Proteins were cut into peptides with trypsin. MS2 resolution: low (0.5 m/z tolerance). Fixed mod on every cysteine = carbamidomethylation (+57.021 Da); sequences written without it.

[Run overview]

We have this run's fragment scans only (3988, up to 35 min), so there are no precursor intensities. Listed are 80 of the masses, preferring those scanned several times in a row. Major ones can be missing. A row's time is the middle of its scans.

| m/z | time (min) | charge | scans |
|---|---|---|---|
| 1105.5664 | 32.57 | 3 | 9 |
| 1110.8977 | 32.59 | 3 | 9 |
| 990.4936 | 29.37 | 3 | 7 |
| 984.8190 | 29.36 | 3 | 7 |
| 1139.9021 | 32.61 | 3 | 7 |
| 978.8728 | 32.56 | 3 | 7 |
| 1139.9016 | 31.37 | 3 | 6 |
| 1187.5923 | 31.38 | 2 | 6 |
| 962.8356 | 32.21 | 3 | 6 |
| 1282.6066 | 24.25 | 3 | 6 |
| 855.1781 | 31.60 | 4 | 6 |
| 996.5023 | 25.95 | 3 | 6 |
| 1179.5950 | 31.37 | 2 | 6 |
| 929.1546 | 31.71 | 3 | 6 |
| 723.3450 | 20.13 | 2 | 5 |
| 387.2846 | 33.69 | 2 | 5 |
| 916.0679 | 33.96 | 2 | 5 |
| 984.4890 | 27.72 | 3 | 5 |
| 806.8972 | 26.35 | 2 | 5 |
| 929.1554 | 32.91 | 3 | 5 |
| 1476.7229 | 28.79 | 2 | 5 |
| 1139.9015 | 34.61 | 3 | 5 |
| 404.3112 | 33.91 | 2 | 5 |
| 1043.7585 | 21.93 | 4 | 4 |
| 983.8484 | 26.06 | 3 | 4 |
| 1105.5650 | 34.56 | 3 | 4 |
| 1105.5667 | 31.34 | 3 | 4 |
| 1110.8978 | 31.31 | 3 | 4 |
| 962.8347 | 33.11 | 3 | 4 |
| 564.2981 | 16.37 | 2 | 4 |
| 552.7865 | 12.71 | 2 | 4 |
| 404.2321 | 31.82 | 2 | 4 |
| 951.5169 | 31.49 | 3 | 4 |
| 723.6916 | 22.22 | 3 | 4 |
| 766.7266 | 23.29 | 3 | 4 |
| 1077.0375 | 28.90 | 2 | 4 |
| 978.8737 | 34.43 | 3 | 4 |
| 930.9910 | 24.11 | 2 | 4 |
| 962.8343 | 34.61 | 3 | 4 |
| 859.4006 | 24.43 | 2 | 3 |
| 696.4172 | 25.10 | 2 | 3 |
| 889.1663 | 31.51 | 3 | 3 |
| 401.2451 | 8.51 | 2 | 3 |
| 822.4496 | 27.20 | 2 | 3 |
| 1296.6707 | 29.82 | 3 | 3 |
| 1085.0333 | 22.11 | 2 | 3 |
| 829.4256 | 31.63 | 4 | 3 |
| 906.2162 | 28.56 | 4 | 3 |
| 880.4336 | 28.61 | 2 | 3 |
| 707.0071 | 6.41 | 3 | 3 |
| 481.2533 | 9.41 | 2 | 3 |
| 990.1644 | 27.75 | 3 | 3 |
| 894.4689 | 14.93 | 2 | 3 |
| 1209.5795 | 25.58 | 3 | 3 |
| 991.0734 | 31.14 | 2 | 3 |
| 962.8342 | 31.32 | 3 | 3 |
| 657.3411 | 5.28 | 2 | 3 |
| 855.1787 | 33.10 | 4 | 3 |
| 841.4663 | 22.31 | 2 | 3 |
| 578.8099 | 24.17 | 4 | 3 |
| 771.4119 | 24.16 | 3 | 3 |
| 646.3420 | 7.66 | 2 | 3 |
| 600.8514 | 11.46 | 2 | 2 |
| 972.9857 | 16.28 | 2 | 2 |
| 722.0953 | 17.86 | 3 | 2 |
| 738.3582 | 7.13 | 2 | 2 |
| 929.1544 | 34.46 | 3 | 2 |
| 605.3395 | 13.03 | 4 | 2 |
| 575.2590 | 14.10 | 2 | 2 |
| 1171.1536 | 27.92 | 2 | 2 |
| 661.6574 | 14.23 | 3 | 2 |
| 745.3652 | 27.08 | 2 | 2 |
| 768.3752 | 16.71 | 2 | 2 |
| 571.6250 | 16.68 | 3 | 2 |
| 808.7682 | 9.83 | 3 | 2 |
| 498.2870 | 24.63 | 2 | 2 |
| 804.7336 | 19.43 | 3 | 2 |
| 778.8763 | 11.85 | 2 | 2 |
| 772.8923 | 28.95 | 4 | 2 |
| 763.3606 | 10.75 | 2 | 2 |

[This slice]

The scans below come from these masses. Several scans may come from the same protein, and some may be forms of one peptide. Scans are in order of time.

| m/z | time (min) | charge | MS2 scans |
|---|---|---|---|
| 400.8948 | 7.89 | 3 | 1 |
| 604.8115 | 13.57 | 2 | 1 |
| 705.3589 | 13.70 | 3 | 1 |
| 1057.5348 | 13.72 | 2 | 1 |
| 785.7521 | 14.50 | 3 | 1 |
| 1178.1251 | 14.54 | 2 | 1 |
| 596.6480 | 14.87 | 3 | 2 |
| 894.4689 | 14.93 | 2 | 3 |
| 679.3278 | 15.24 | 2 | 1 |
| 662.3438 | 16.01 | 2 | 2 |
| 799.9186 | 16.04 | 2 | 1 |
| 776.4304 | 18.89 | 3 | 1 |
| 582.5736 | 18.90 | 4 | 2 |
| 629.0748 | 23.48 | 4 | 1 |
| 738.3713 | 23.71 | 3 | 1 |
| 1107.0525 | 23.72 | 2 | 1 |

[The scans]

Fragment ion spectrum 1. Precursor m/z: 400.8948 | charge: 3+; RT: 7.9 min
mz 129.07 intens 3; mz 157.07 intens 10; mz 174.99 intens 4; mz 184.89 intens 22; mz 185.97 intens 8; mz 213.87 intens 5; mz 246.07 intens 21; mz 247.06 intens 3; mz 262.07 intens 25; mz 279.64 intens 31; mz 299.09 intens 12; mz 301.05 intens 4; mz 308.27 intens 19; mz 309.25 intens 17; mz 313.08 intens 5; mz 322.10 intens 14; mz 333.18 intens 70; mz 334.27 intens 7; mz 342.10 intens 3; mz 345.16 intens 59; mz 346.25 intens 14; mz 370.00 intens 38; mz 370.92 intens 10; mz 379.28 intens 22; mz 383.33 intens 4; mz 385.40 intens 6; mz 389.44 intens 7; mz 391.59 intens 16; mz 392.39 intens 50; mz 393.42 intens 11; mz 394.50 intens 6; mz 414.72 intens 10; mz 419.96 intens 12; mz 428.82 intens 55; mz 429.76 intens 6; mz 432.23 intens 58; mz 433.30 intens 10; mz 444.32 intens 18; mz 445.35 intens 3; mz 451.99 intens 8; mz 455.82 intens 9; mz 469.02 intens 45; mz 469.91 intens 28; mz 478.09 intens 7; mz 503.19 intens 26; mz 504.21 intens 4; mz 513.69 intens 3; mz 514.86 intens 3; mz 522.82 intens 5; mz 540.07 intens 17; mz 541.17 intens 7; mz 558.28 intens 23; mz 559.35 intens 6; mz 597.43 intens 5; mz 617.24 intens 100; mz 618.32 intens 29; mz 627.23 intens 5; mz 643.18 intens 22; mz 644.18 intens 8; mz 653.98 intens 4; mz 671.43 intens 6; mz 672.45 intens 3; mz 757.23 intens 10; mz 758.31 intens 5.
Rank 1: TAKADGVNVVAR
Match probability: 99%
Fragment annotation: 157.07 [y1-18], 174.99 [y1], 246.07 [y2], 279.64 [y5(2+)], 301.05 [b3], 322.10 [b7(2+)], 345.16 [y3], 379.28 [b8(2+)], 428.82 [b9(2+)], 444.32 [y4], 445.35 [y4 13C], 513.69 [b11(2+)], 514.86 [y10(2+)], 558.28 [y5], 559.35 [y5 13C], 643.18 [b7], 644.18 [b7 13C], 757.23 [b8], 758.31 [b8 13C]

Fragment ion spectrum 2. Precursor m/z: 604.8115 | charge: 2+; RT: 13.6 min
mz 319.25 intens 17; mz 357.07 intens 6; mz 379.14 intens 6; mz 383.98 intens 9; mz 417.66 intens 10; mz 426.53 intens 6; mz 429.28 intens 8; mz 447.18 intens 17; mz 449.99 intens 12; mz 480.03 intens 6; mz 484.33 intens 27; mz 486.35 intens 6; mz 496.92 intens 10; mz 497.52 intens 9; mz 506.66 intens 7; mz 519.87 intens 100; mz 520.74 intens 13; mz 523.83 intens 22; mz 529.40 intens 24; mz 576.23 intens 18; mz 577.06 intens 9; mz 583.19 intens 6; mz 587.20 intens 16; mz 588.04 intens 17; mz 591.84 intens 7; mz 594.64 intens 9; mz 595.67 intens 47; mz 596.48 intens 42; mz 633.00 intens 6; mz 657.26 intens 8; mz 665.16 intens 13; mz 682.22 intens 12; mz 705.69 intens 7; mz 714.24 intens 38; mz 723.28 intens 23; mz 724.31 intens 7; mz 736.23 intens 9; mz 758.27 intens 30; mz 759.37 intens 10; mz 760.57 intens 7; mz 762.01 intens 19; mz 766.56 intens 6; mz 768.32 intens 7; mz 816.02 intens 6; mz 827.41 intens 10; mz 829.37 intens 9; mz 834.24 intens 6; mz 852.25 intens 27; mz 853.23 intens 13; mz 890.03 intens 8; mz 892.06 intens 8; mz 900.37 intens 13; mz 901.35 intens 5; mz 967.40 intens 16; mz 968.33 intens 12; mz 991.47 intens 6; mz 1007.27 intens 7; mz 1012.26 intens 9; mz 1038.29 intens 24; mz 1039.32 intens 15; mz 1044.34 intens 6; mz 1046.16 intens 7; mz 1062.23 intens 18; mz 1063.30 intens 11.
Rank 1: GLADEFEKTAK
Match probability: 99%
Fragment annotation: 319.25 [y3], 357.07 [b4], 426.53 [y7(2+)], 447.18 [y4], 484.33 [y8(2+)], 519.87 [y9(2+)], 576.23 [y5], 577.06 [y5 13C], 595.67 [p-18(2+)], 633.00 [b6], 723.28 [y6], 724.31 [y6 13C], 834.24 [y7-18], 852.25 [y7], 853.23 [y7 13C], 967.40 [y8], 968.33 [y8 13C], 991.47 [b9], 1038.29 [y9], 1039.32 [y9 13C], 1044.34 [b10-18], 1062.23 [b10], 1063.30 [b10 13C]

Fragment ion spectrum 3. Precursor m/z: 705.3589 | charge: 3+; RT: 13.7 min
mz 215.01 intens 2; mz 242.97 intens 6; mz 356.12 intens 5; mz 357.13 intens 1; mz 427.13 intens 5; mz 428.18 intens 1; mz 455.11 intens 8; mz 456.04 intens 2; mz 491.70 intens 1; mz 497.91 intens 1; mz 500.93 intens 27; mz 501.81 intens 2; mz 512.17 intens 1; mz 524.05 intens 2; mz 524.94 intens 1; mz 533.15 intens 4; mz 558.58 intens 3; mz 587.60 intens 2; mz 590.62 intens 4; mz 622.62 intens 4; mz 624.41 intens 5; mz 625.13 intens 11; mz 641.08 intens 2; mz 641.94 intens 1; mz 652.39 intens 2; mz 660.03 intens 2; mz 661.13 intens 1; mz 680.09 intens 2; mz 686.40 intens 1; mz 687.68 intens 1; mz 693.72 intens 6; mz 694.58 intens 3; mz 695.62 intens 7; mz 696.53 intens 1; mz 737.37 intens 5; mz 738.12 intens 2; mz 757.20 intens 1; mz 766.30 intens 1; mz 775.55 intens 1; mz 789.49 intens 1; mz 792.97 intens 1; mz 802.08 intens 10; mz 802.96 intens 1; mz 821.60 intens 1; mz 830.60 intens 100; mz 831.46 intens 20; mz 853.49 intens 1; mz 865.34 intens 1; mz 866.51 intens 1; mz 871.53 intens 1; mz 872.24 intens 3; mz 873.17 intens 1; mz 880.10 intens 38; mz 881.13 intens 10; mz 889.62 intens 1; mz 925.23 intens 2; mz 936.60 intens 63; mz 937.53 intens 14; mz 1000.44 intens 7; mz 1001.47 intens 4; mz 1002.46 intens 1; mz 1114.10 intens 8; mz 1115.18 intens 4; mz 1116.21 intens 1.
Rank 1: LELVGEDDAGDPKTGTAVAQK
Match probability: 99%
Fragment annotation: 242.97 [b2], 356.12 [b3], 357.13 [b3 13C], 455.11 [b4], 456.04 [b4 13C], 500.93 [y10(2+)], 625.13 [y19(3+)], 737.37 [y15(2+)], 802.08 [y16(2+)], 830.60 [y17(2+)], 880.10 [y18(2+)], 936.60 [y19(2+)], 1000.44 [y10], 1001.47 [y10 13C]

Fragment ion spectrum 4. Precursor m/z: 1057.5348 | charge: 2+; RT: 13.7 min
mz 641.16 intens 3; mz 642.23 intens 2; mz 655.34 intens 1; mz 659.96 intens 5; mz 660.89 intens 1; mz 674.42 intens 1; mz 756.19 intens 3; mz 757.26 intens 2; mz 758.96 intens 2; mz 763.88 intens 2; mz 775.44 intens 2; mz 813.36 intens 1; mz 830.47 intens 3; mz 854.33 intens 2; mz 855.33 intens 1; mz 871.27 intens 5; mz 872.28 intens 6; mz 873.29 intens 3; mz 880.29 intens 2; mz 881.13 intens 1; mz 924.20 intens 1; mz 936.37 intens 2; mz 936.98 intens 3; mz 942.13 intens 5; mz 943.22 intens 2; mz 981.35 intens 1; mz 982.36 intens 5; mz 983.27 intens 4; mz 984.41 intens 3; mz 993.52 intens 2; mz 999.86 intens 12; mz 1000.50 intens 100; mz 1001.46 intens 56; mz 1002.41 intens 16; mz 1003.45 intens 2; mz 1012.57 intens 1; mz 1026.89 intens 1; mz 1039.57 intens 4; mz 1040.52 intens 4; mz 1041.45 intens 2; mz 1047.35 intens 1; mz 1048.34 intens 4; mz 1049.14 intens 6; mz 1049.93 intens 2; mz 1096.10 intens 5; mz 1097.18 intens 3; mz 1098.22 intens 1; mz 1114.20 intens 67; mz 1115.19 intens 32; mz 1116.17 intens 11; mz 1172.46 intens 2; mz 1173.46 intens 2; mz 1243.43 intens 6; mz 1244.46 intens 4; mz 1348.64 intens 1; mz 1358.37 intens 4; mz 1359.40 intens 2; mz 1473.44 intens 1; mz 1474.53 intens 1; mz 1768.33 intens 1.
The same neutral mass as scan 3, at another charge and at about the same time. The peaks in common include that scan's y10, y17(2+) and y19(2+).
Rank 1: LELVGEDDAGDPKTGTAVAQK
Match probability: 99%
Fragment annotation: 641.16 [b6], 756.19 [b7], 830.47 [y17(2+)], 871.27 [b8], 936.37 [y19(2+)], 942.13 [b9], 943.22 [b9 13C], 982.36 [y10-18], 1000.50 [y10], 1001.46 [y10 13C], 1048.34 [p-18(2+)], 1096.10 [b11-18], 1097.18 [b11-18 13C], 1114.20 [b11], 1115.19 [b11 13C], 1172.46 [y12], 1173.46 [y12 13C], 1243.43 [y13], 1244.46 [y13 13C], 1358.37 [y14], 1359.40 [y14 13C]

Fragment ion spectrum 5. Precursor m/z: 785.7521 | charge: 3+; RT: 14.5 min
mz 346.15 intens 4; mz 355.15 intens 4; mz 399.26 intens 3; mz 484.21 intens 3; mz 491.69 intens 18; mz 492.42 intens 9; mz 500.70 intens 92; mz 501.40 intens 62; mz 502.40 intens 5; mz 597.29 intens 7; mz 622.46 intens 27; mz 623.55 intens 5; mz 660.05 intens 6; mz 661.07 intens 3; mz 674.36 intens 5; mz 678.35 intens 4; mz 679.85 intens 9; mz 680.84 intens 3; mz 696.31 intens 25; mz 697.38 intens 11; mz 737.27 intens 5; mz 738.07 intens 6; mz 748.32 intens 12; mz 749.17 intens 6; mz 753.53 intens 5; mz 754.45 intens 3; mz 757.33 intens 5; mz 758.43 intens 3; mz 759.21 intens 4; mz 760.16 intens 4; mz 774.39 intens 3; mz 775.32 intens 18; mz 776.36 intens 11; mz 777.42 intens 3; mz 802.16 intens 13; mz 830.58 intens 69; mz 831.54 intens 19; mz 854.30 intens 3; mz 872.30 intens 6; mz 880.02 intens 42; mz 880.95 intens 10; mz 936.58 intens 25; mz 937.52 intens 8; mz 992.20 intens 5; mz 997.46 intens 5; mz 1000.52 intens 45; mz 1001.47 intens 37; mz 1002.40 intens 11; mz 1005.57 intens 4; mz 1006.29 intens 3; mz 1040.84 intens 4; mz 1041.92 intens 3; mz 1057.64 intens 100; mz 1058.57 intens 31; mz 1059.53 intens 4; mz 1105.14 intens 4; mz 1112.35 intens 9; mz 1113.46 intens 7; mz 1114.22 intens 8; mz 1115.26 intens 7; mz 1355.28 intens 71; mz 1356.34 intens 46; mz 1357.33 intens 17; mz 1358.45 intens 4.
Against scan 4, the neutral mass is about 241.18 Da heavier. Shared peaks include scan 4's y10, y17(2+) and y19(2+). Moved by the same mass: scan 4's b7 to 997.46 (b9 here), b8 to 1112.35 (b10 here).
Rank 1: IKLELVGEDDAGDPKTGTAVAQK
Match probability: 99%
Fragment annotation: 346.15 [y3], 355.15 [b3], 484.21 [b4], 500.70 [y10(2+)], 597.29 [b5], 622.46 [y13(2+)], 674.36 [y7], 679.85 [y14(2+)], 696.31 [b6], 697.38 [b6 13C], 748.32 [y22(3+)], 753.53 [b7], 757.33 [y8-18], 758.43 [y8-18 13C], 775.32 [y8], 776.36 [y8 13C], 802.16 [y16(2+)], 830.58 [y17(2+)], 880.02 [y18(2+)], 936.58 [y19(2+)], 997.46 [b9], 1000.52 [y10], 1005.57 [b20(2+)], 1040.84 [b21(2+)], 1057.64 [y21(2+)], 1105.14 [b22(2+)], 1112.35 [b10], 1113.46 [b10 13C]

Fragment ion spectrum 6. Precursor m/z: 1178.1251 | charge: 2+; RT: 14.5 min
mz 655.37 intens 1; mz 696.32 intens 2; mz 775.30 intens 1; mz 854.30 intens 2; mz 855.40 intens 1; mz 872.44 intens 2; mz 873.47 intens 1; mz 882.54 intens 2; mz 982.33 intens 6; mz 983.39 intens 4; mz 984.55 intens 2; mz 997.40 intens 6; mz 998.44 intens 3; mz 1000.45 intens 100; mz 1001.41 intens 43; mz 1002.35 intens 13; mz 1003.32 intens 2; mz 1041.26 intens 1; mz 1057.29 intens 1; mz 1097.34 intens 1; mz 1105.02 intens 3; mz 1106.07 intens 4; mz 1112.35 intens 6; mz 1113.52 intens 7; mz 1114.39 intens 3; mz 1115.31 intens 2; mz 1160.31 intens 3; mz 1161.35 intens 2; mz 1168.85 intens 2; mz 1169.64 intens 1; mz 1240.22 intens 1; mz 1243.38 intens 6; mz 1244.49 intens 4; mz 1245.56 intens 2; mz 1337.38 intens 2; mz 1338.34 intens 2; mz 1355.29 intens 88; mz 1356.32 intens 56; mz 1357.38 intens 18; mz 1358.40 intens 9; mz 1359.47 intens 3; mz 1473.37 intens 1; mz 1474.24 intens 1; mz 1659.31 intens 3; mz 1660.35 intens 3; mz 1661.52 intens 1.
The same neutral mass as scan 5, at another charge and at about the same time. Recurring here: that scan's b6, b9, b10, y8 and y10.
Rank 1: IKLELVGEDDAGDPKTGTAVAQK
Match probability: 99%
Fragment annotation: 696.32 [b6], 775.30 [y8], 854.30 [a8], 882.54 [b8], 982.33 [y10-18], 997.40 [b9], 998.44 [b9 13C], 1000.45 [y10], 1001.41 [y10 13C], 1112.35 [b10], 1168.85 [p-18(2+)], 1243.38 [y13], 1244.49 [y13 13C], 1337.38 [b13-18], 1355.29 [b13], 1356.32 [b13 13C]

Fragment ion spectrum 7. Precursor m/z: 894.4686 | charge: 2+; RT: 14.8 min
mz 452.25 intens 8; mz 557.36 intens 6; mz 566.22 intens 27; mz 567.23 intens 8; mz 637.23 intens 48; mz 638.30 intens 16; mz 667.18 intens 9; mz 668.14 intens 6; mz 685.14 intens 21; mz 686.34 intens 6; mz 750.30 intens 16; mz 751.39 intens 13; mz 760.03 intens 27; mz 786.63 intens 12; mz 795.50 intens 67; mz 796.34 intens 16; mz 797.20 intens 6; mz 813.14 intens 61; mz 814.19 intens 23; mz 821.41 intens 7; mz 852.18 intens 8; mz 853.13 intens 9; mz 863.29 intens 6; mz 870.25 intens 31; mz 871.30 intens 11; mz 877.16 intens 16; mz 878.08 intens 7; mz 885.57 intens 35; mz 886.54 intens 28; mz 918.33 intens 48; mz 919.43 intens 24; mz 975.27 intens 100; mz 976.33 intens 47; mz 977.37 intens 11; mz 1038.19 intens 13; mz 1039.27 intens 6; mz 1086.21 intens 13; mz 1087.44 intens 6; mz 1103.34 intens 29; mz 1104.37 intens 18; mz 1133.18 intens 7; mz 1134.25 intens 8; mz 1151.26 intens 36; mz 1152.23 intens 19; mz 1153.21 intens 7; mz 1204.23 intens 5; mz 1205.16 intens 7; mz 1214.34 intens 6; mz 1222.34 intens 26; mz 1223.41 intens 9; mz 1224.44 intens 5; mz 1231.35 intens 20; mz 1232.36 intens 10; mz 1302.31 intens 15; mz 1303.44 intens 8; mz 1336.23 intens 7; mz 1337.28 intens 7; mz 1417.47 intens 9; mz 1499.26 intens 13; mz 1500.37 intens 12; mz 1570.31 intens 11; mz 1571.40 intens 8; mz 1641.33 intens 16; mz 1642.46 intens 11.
Rank 1: VVATDAQQGPALANYAAK
Match probability: 99%
Fragment annotation: 452.25 [y4], 566.22 [y5], 567.23 [y5 13C], 637.23 [y6], 638.30 [y6 13C], 667.18 [b7-18], 685.14 [b7], 750.30 [y7], 760.03 [y15(2+)], 795.50 [y16(2+)], 813.14 [b8], 814.19 [b8 13C], 821.41 [y8], 852.18 [b9-18], 853.13 [b9-17], 870.25 [b9], 871.30 [b9 13C], 885.57 [p-18(2+)], 918.33 [y9], 919.43 [y9 13C], 975.27 [y10], 976.33 [y10 13C], 1038.19 [b11], 1039.27 [b11 13C], 1103.34 [y11], 1104.37 [y11 13C], 1133.18 [b12-18], 1134.25 [b12-17], 1151.26 [b12], 1152.23 [b12 13C], 1204.23 [b13-18], 1214.34 [y12-17], 1222.34 [b13], 1223.41 [b13 13C], 1231.35 [y12], 1232.36 [y12 13C], 1302.31 [y13], 1303.44 [y13 13C], 1336.23 [b14], 1337.28 [b14 13C], 1417.47 [y14], 1570.31 [b16], 1571.40 [b16 13C]

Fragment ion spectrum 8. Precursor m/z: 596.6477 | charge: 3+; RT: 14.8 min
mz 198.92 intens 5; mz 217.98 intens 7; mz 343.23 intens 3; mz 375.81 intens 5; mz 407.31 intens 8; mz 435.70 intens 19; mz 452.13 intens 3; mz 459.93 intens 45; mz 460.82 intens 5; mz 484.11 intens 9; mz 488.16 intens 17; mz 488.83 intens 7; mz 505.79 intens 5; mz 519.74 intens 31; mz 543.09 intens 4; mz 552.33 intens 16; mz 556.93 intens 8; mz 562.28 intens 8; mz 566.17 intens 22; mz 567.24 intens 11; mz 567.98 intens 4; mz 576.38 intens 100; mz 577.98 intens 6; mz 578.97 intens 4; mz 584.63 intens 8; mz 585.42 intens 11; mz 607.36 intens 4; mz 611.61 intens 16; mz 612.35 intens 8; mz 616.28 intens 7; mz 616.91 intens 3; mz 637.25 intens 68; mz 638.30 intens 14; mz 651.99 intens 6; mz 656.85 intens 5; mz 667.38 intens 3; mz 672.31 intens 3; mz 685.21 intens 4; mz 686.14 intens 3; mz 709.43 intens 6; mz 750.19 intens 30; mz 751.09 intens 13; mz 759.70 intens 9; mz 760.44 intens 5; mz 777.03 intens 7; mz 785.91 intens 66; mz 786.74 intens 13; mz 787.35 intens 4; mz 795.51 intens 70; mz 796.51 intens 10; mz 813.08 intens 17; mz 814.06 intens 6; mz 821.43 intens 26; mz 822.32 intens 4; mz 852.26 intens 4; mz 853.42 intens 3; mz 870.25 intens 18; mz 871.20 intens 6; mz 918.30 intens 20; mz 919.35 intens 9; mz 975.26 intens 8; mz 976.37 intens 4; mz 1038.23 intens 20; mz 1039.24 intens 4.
Same neutral mass as scan 7, at another charge and at about the same time. Shared peaks include scan 7's b11, y4, y5, y6, y9, y10, y15(2+) and y16(2+).
Rank 1: VVATDAQQGPALANYAAK
Match probability: 99%
Fragment annotation: 198.92 [b2], 217.98 [y2], 435.70 [b9(2+)], 452.13 [y4], 459.93 [y9(2+)], 484.11 [b10(2+)], 488.16 [y10(2+)], 519.74 [b11(2+)], 552.33 [y11(2+)], 566.17 [y5], 576.38 [b12(2+)], 611.61 [b13(2+)], 616.28 [y12(2+)], 637.25 [y6], 638.30 [y6 13C], 685.21 [b7], 709.43 [y14(2+)], 750.19 [y7 or b15(2+)], 759.70 [y15(2+)], 785.91 [b16(2+)], 795.51 [y16(2+)], 813.08 [b8], 814.06 [b8 13C], 821.43 [y8 or b17(2+)], 852.26 [b9-18], 870.25 [b9], 871.20 [b9 13C], 918.30 [y9], 919.35 [y9 13C], 975.26 [y10], 976.37 [y10 13C], 1038.23 [b11], 1039.24 [b11 13C]

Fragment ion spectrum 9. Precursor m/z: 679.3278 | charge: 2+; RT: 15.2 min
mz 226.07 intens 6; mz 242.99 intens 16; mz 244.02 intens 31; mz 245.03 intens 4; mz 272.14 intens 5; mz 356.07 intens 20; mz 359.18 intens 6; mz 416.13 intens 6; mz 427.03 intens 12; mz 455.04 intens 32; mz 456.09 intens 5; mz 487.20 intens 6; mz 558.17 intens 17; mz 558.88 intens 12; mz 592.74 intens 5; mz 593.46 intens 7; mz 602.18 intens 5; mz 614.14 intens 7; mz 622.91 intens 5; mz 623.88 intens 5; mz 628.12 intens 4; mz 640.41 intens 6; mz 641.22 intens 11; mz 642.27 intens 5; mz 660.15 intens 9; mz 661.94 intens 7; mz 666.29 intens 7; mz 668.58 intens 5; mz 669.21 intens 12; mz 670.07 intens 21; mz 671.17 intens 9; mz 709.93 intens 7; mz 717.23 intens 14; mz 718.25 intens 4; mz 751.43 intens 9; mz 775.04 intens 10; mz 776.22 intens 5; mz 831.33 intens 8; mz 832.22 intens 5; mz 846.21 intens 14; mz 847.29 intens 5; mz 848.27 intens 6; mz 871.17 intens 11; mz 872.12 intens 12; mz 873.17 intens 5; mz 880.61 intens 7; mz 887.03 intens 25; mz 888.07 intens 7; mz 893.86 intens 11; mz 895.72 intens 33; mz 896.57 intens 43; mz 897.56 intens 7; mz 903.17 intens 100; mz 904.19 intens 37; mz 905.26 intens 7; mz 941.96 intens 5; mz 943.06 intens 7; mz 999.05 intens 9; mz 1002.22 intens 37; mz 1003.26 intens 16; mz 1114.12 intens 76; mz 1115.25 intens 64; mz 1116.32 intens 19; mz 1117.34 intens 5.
Relative to scan 3, the neutral mass is about 756.41 Da lighter. Recurring here: that scan's b2, b3 and b4. Shifted by that mass, divided by the ion's charge: that scan's y10 to 244.02 (y2 here), y19(2+) to 558.17 (y11(2+) here).
Rank 1: LELVGEDDAGDPK
Match probability: 99%
Fragment annotation: 242.99 [b2], 244.02 [y2], 356.07 [b3], 416.13 [y4], 455.04 [b4], 456.09 [b4 13C], 487.20 [y5], 558.17 [y11(2+)], 602.18 [y6], 641.22 [b6], 642.27 [b6 13C], 670.07 [p-18(2+)], 717.23 [y7], 718.25 [y7 13C], 846.21 [y8], 847.29 [y8 13C], 871.17 [b8], 903.17 [y9], 904.19 [y9 13C], 1002.22 [y10], 1003.26 [y10 13C]

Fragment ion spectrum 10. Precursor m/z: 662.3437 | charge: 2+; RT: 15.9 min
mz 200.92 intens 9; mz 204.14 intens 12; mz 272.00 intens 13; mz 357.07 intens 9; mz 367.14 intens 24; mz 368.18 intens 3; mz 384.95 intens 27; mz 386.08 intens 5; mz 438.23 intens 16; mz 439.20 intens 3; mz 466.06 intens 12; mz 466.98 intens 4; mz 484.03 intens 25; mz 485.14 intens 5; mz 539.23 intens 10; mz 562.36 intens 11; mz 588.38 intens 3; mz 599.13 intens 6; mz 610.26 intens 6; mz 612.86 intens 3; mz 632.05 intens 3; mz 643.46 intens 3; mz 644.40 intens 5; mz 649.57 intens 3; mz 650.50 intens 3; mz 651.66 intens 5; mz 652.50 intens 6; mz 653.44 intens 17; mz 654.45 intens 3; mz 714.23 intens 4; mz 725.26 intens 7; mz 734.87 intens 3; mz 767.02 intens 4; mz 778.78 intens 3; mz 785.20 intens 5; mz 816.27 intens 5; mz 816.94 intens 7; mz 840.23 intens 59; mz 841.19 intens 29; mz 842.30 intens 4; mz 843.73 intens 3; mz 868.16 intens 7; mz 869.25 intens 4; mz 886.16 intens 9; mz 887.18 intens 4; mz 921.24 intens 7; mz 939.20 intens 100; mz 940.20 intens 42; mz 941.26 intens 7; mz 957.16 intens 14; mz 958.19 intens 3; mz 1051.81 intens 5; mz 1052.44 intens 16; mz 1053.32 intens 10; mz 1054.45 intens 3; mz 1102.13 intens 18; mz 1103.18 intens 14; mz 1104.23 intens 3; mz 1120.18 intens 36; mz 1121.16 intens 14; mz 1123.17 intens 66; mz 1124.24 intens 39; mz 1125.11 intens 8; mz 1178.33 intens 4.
Rank 1: TVAIVDDATAYGK
Match probability: 99%
Fragment annotation: 200.92 [b2], 204.14 [y2], 272.00 [b3], 357.07 [a4], 367.14 [y3 or b4-18], 384.95 [b4], 386.08 [b4 13C], 438.23 [y4], 439.20 [y4 13C], 466.06 [b5-18], 466.98 [b5-18 13C], 484.03 [b5], 485.14 [b5 13C], 539.23 [y5], 562.36 [y11(2+)], 599.13 [b6], 610.26 [y6], 653.44 [p-18(2+)], 714.23 [b7], 725.26 [y7], 785.20 [b8], 840.23 [y8], 841.19 [y8 13C], 868.16 [b9-18], 869.25 [b9-18 13C], 886.16 [b9], 887.18 [b9 13C], 921.24 [y9-18], 939.20 [y9], 940.20 [y9 13C], 957.16 [b10], 958.19 [b10 13C], 1052.44 [y10], 1053.32 [y10 13C], 1120.18 [b11], 1121.16 [b11 13C], 1123.17 [y11], 1124.24 [y11 13C]

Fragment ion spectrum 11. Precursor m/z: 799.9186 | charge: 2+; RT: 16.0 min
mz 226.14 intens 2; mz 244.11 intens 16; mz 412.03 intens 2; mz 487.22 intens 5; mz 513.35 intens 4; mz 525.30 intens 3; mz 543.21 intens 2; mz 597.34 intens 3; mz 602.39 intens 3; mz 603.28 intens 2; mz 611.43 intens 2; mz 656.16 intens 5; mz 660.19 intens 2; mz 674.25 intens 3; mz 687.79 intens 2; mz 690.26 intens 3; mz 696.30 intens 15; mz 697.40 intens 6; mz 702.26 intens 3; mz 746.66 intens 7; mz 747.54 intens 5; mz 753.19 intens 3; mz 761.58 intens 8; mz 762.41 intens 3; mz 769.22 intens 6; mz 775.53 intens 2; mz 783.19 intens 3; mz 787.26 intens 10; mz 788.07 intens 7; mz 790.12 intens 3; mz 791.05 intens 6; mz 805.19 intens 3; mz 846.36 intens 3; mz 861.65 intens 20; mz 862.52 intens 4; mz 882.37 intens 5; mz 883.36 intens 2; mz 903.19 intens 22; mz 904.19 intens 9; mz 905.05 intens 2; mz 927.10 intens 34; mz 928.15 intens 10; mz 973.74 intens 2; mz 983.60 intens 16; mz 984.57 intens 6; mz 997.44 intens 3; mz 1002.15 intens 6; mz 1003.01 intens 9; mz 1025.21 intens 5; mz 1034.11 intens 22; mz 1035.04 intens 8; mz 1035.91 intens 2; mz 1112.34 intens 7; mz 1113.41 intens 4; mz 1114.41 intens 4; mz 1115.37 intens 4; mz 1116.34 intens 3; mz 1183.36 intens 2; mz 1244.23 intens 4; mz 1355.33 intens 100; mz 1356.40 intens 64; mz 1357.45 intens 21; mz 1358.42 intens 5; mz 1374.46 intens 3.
Against scan 9, this peptide measures about 241.18 Da heavier. Recurring here: scan 9's y2, y5, y8, y9 and y10. Shifted by that mass: that scan's b3 to 597.34 (b5 here), b4 to 696.30 (b6 here), b6 to 882.37 (b8 here), b8 to 1112.34 (b10 here).
Rank 1: IKLELVGEDDAGDPK
Match probability: 99%
Fragment annotation: 244.11 [y2], 487.22 [y5], 597.34 [b5], 696.30 [b6], 697.40 [b6 13C], 753.19 [b7], 846.36 [y8], 882.37 [b8], 883.36 [b8 13C], 903.19 [y9], 904.19 [y9 13C], 997.44 [b9], 1002.15 [y10], 1112.34 [b10], 1113.41 [b10 13C], 1115.37 [y11], 1116.34 [y11 13C], 1183.36 [b11], 1355.33 [b13], 1356.40 [b13 13C]

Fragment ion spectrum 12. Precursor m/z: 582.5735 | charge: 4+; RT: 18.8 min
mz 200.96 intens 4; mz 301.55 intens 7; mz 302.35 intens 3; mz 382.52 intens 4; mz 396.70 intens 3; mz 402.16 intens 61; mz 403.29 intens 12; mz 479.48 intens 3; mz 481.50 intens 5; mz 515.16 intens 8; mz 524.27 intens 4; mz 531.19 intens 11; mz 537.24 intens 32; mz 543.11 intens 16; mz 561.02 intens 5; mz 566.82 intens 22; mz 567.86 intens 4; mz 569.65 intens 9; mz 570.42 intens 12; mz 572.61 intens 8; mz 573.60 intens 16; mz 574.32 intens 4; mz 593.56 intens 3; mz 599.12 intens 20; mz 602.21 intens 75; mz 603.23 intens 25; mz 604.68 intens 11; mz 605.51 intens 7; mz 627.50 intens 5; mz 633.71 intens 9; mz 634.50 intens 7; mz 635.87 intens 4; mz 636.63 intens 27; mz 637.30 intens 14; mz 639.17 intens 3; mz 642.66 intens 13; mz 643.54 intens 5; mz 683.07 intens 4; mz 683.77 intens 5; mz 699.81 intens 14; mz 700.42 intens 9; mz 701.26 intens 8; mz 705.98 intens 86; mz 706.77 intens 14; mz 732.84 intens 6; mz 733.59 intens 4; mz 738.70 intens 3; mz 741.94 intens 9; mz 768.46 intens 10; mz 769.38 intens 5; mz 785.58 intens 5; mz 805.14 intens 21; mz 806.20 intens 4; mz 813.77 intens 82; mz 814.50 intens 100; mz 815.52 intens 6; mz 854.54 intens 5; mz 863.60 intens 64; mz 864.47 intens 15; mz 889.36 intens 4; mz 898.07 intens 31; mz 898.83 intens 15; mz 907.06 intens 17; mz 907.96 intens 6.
Rank 1: LVDEHVVAVVGHLNSGVSIPASK
Match probability: 99%
Fragment annotation: 396.70 [b7(2+)], 402.16 [y4], 403.29 [y4 13C], 515.16 [y5], 531.19 [b10(2+)], 537.24 [y11(2+)], 543.11 [b16(3+)], 602.21 [y6], 603.23 [y6 13C], 633.71 [y13(2+)], 705.98 [y21(3+)], 741.94 [b14(2+)], 768.46 [y16(2+)], 785.58 [b15(2+)], 805.14 [b16-18(2+)], 813.77 [b16(2+)], 863.60 [b17(2+) or b8], 898.07 [b18-18(2+)], 907.06 [b18(2+)]

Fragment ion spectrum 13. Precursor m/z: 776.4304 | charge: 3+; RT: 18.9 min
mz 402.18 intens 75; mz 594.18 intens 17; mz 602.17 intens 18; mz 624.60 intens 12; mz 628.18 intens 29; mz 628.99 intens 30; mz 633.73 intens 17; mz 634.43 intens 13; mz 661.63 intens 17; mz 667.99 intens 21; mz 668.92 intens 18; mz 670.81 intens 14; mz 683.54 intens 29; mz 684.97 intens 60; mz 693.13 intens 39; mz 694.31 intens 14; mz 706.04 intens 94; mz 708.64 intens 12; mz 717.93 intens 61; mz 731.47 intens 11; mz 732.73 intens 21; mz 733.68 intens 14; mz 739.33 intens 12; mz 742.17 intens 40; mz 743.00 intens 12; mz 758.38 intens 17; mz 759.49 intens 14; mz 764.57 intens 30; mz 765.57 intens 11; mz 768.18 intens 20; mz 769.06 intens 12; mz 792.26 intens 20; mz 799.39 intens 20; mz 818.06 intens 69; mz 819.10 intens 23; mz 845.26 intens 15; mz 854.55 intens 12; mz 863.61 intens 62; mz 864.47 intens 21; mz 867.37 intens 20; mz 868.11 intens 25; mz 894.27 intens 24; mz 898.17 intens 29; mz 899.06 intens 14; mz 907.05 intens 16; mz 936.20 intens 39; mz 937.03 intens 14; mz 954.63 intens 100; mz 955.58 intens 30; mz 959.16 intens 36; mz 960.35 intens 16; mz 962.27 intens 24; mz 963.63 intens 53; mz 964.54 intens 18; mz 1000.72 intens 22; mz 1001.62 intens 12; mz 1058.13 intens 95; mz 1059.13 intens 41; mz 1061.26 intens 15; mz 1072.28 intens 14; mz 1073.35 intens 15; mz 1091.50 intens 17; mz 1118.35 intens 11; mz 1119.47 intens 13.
Same neutral mass as scan 12, at another charge and at about the same time. The peaks in common include that scan's b14(2+), b18(2+), y4, y6, y13(2+) and y16(2+).
Rank 1: LVDEHVVAVVGHLNSGVSIPASK
Match probability: 99%
Fragment annotation: 402.18 [y4], 594.18 [b5], 602.17 [y6], 628.18 [b12(2+)], 633.73 [y13(2+)], 684.97 [b13(2+)], 693.13 [b6], 694.31 [b6 13C], 742.17 [b14(2+)], 758.38 [y8], 768.18 [y16(2+)], 792.26 [b7], 818.06 [y17(2+)], 845.26 [y9], 863.61 [b17(2+)], 867.37 [y18(2+)], 907.05 [b18(2+)], 936.20 [y19(2+)], 959.16 [y10], 960.35 [y10 13C], 962.27 [b9], 963.63 [b19(2+)], 1000.72 [y20(2+)], 1058.13 [y21(2+)], 1072.28 [y11], 1118.35 [b11]

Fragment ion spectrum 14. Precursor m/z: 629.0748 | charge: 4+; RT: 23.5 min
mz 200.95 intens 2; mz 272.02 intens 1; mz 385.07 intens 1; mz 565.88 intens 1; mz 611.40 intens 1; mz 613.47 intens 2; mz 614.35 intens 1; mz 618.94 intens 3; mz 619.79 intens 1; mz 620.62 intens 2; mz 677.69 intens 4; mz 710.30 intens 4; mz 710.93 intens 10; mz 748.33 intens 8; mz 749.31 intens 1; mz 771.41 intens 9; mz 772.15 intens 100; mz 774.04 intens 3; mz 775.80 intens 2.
Rank 1: TVAIVDDATAYGKGLADEFEKTAK
Match probability: 60%
Not ruled out: something unlisted, probability 40%
Fragment annotation: 710.30 [y20(3+)], 748.33 [y21(3+)], 772.15 [y22(3+)], 774.04 [b16(2+)]

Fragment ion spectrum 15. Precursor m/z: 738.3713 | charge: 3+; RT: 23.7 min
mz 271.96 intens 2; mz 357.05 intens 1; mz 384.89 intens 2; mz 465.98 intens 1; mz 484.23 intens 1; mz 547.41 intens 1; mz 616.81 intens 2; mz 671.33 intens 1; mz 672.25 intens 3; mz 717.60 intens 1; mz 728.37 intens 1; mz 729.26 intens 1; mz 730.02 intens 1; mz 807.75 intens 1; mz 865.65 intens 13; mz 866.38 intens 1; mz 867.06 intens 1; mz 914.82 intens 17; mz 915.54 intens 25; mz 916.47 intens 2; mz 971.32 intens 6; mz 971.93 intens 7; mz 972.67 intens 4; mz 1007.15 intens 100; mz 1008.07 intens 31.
Rank 1: TVAIVDDATAYGKGLADEFEK
Match probability: 90%
Fragment annotation: 384.89 [b4], 865.65 [y16(2+)], 914.82 [y17(2+)], 971.93 [y18(2+)], 1007.15 [y19(2+)]

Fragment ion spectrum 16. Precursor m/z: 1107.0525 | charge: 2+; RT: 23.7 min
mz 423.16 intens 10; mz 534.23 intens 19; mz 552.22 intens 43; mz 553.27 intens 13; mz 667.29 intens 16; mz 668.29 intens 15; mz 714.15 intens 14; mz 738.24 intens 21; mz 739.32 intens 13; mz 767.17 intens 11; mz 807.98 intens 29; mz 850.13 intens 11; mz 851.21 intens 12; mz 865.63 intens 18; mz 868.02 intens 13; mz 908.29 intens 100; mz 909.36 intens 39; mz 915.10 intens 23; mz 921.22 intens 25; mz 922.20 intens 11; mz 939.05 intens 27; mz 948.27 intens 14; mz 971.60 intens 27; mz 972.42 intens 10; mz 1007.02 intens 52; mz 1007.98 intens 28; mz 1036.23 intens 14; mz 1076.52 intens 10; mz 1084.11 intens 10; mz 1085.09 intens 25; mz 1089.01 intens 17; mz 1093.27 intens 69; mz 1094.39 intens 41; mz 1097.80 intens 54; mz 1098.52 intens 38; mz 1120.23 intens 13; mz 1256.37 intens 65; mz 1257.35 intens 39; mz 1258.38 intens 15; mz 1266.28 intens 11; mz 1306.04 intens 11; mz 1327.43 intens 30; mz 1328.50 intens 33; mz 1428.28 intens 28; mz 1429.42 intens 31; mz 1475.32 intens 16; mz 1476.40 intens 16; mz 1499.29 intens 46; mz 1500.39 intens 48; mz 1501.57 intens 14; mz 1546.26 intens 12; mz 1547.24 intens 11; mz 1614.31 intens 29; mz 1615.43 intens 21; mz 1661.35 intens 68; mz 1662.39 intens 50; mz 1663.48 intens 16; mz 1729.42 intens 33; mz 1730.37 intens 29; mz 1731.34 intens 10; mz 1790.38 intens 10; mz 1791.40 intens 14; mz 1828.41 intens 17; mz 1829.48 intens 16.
Relative to scan 10, the neutral mass is about 889.42 Da heavier. Recurring here: that scan's b7 and b11. Shifted by that mass: that scan's y2 to 1093.27 (y10 here), y4 to 1327.43 (y12 here), y5 to 1428.28 (y13 here), y6 to 1499.29 (y14 here), y7 to 1614.31 (y15 here).
Rank 1: TVAIVDDATAYGKGLADEFEK
Match probability: 99%
Fragment annotation: 423.16 [y3], 552.22 [y4], 553.27 [y4 13C], 714.15 [b7], 738.24 [y6 or b15(2+)], 767.17 [b8-18], 807.98 [y15(2+)], 851.21 [y7], 868.02 [b9-18], 908.29 [y8], 909.36 [y8 13C], 939.05 [b10-18], 1007.02 [y19(2+)], 1036.23 [y9], 1093.27 [y10], 1094.39 [y10 13C], 1097.80 [p-18(2+)], 1120.23 [b11], 1256.37 [y11], 1257.35 [y11 13C], 1327.43 [y12], 1428.28 [y13], 1429.42 [y13 13C], 1475.32 [b15], 1476.40 [b15 13C], 1499.29 [y14], 1500.39 [y14 13C], 1614.31 [y15], 1615.43 [y15 13C], 1661.35 [b17], 1662.39 [b17 13C], 1729.42 [y16], 1730.37 [y16 13C], 1828.41 [y17], 1829.48 [y17 13C]

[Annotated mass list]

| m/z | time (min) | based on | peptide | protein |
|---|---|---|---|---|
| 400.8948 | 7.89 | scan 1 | TAKADGVNVVAR | ABC transporter substrate-binding protein (A0A7X2HM36) |
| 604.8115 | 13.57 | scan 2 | GLADEFEKTAK | ABC transporter substrate-binding protein (A0A7X2HM36) |
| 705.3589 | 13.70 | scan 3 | LELVGEDDAGDPKTGTAVAQK | ABC transporter substrate-binding protein (A0A7X2HM36) |
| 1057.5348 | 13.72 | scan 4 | LELVGEDDAGDPKTGTAVAQK | ABC transporter substrate-binding protein (A0A7X2HM36) |
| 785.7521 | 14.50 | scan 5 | IKLELVGEDDAGDPKTGTAVAQK | ABC transporter substrate-binding protein (A0A7X2HM36) |
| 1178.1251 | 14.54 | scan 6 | IKLELVGEDDAGDPKTGTAVAQK | ABC transporter substrate-binding protein (A0A7X2HM36) |
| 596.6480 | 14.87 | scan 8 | VVATDAQQGPALANYAAK | ABC transporter substrate-binding protein (A0A7X2HM36) |
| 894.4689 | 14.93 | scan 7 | VVATDAQQGPALANYAAK | ABC transporter substrate-binding protein (A0A7X2HM36) |
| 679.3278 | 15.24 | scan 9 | LELVGEDDAGDPK | ABC transporter substrate-binding protein (A0A7X2HM36) |
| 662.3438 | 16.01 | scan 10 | TVAIVDDATAYGK | ABC transporter substrate-binding protein (A0A7X2HM36) |
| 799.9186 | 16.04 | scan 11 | IKLELVGEDDAGDPK | ABC transporter substrate-binding protein (A0A7X2HM36) |
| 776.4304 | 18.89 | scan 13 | LVDEHVVAVVGHLNSGVSIPASK | ABC transporter substrate-binding protein (A0A7X2HM36) |
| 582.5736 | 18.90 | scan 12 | LVDEHVVAVVGHLNSGVSIPASK | ABC transporter substrate-binding protein (A0A7X2HM36) |
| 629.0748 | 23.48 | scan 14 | TVAIVDDATAYGKGLADEFEKTAK (uncertain) | ABC transporter substrate-binding protein (A0A7X2HM36), if the peptide is right |
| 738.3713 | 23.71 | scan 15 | TVAIVDDATAYGKGLADEFEK | ABC transporter substrate-binding protein (A0A7X2HM36) |
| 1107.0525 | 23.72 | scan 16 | TVAIVDDATAYGKGLADEFEK | ABC transporter substrate-binding protein (A0A7X2HM36) |

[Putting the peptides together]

- Scans 1, 2, 3, 4, 5, 6, 7, 8, 9, 10, 11, 12, 13, 15 and 16: 10 peptides of ABC transporter substrate-binding protein (GJQ57_10240, A0A7X2HM36, Ralstonia pickettii). These scans cover residues 94-139, 169-186 and 192-224 of its 402 residues. Scan 14 may belong here too.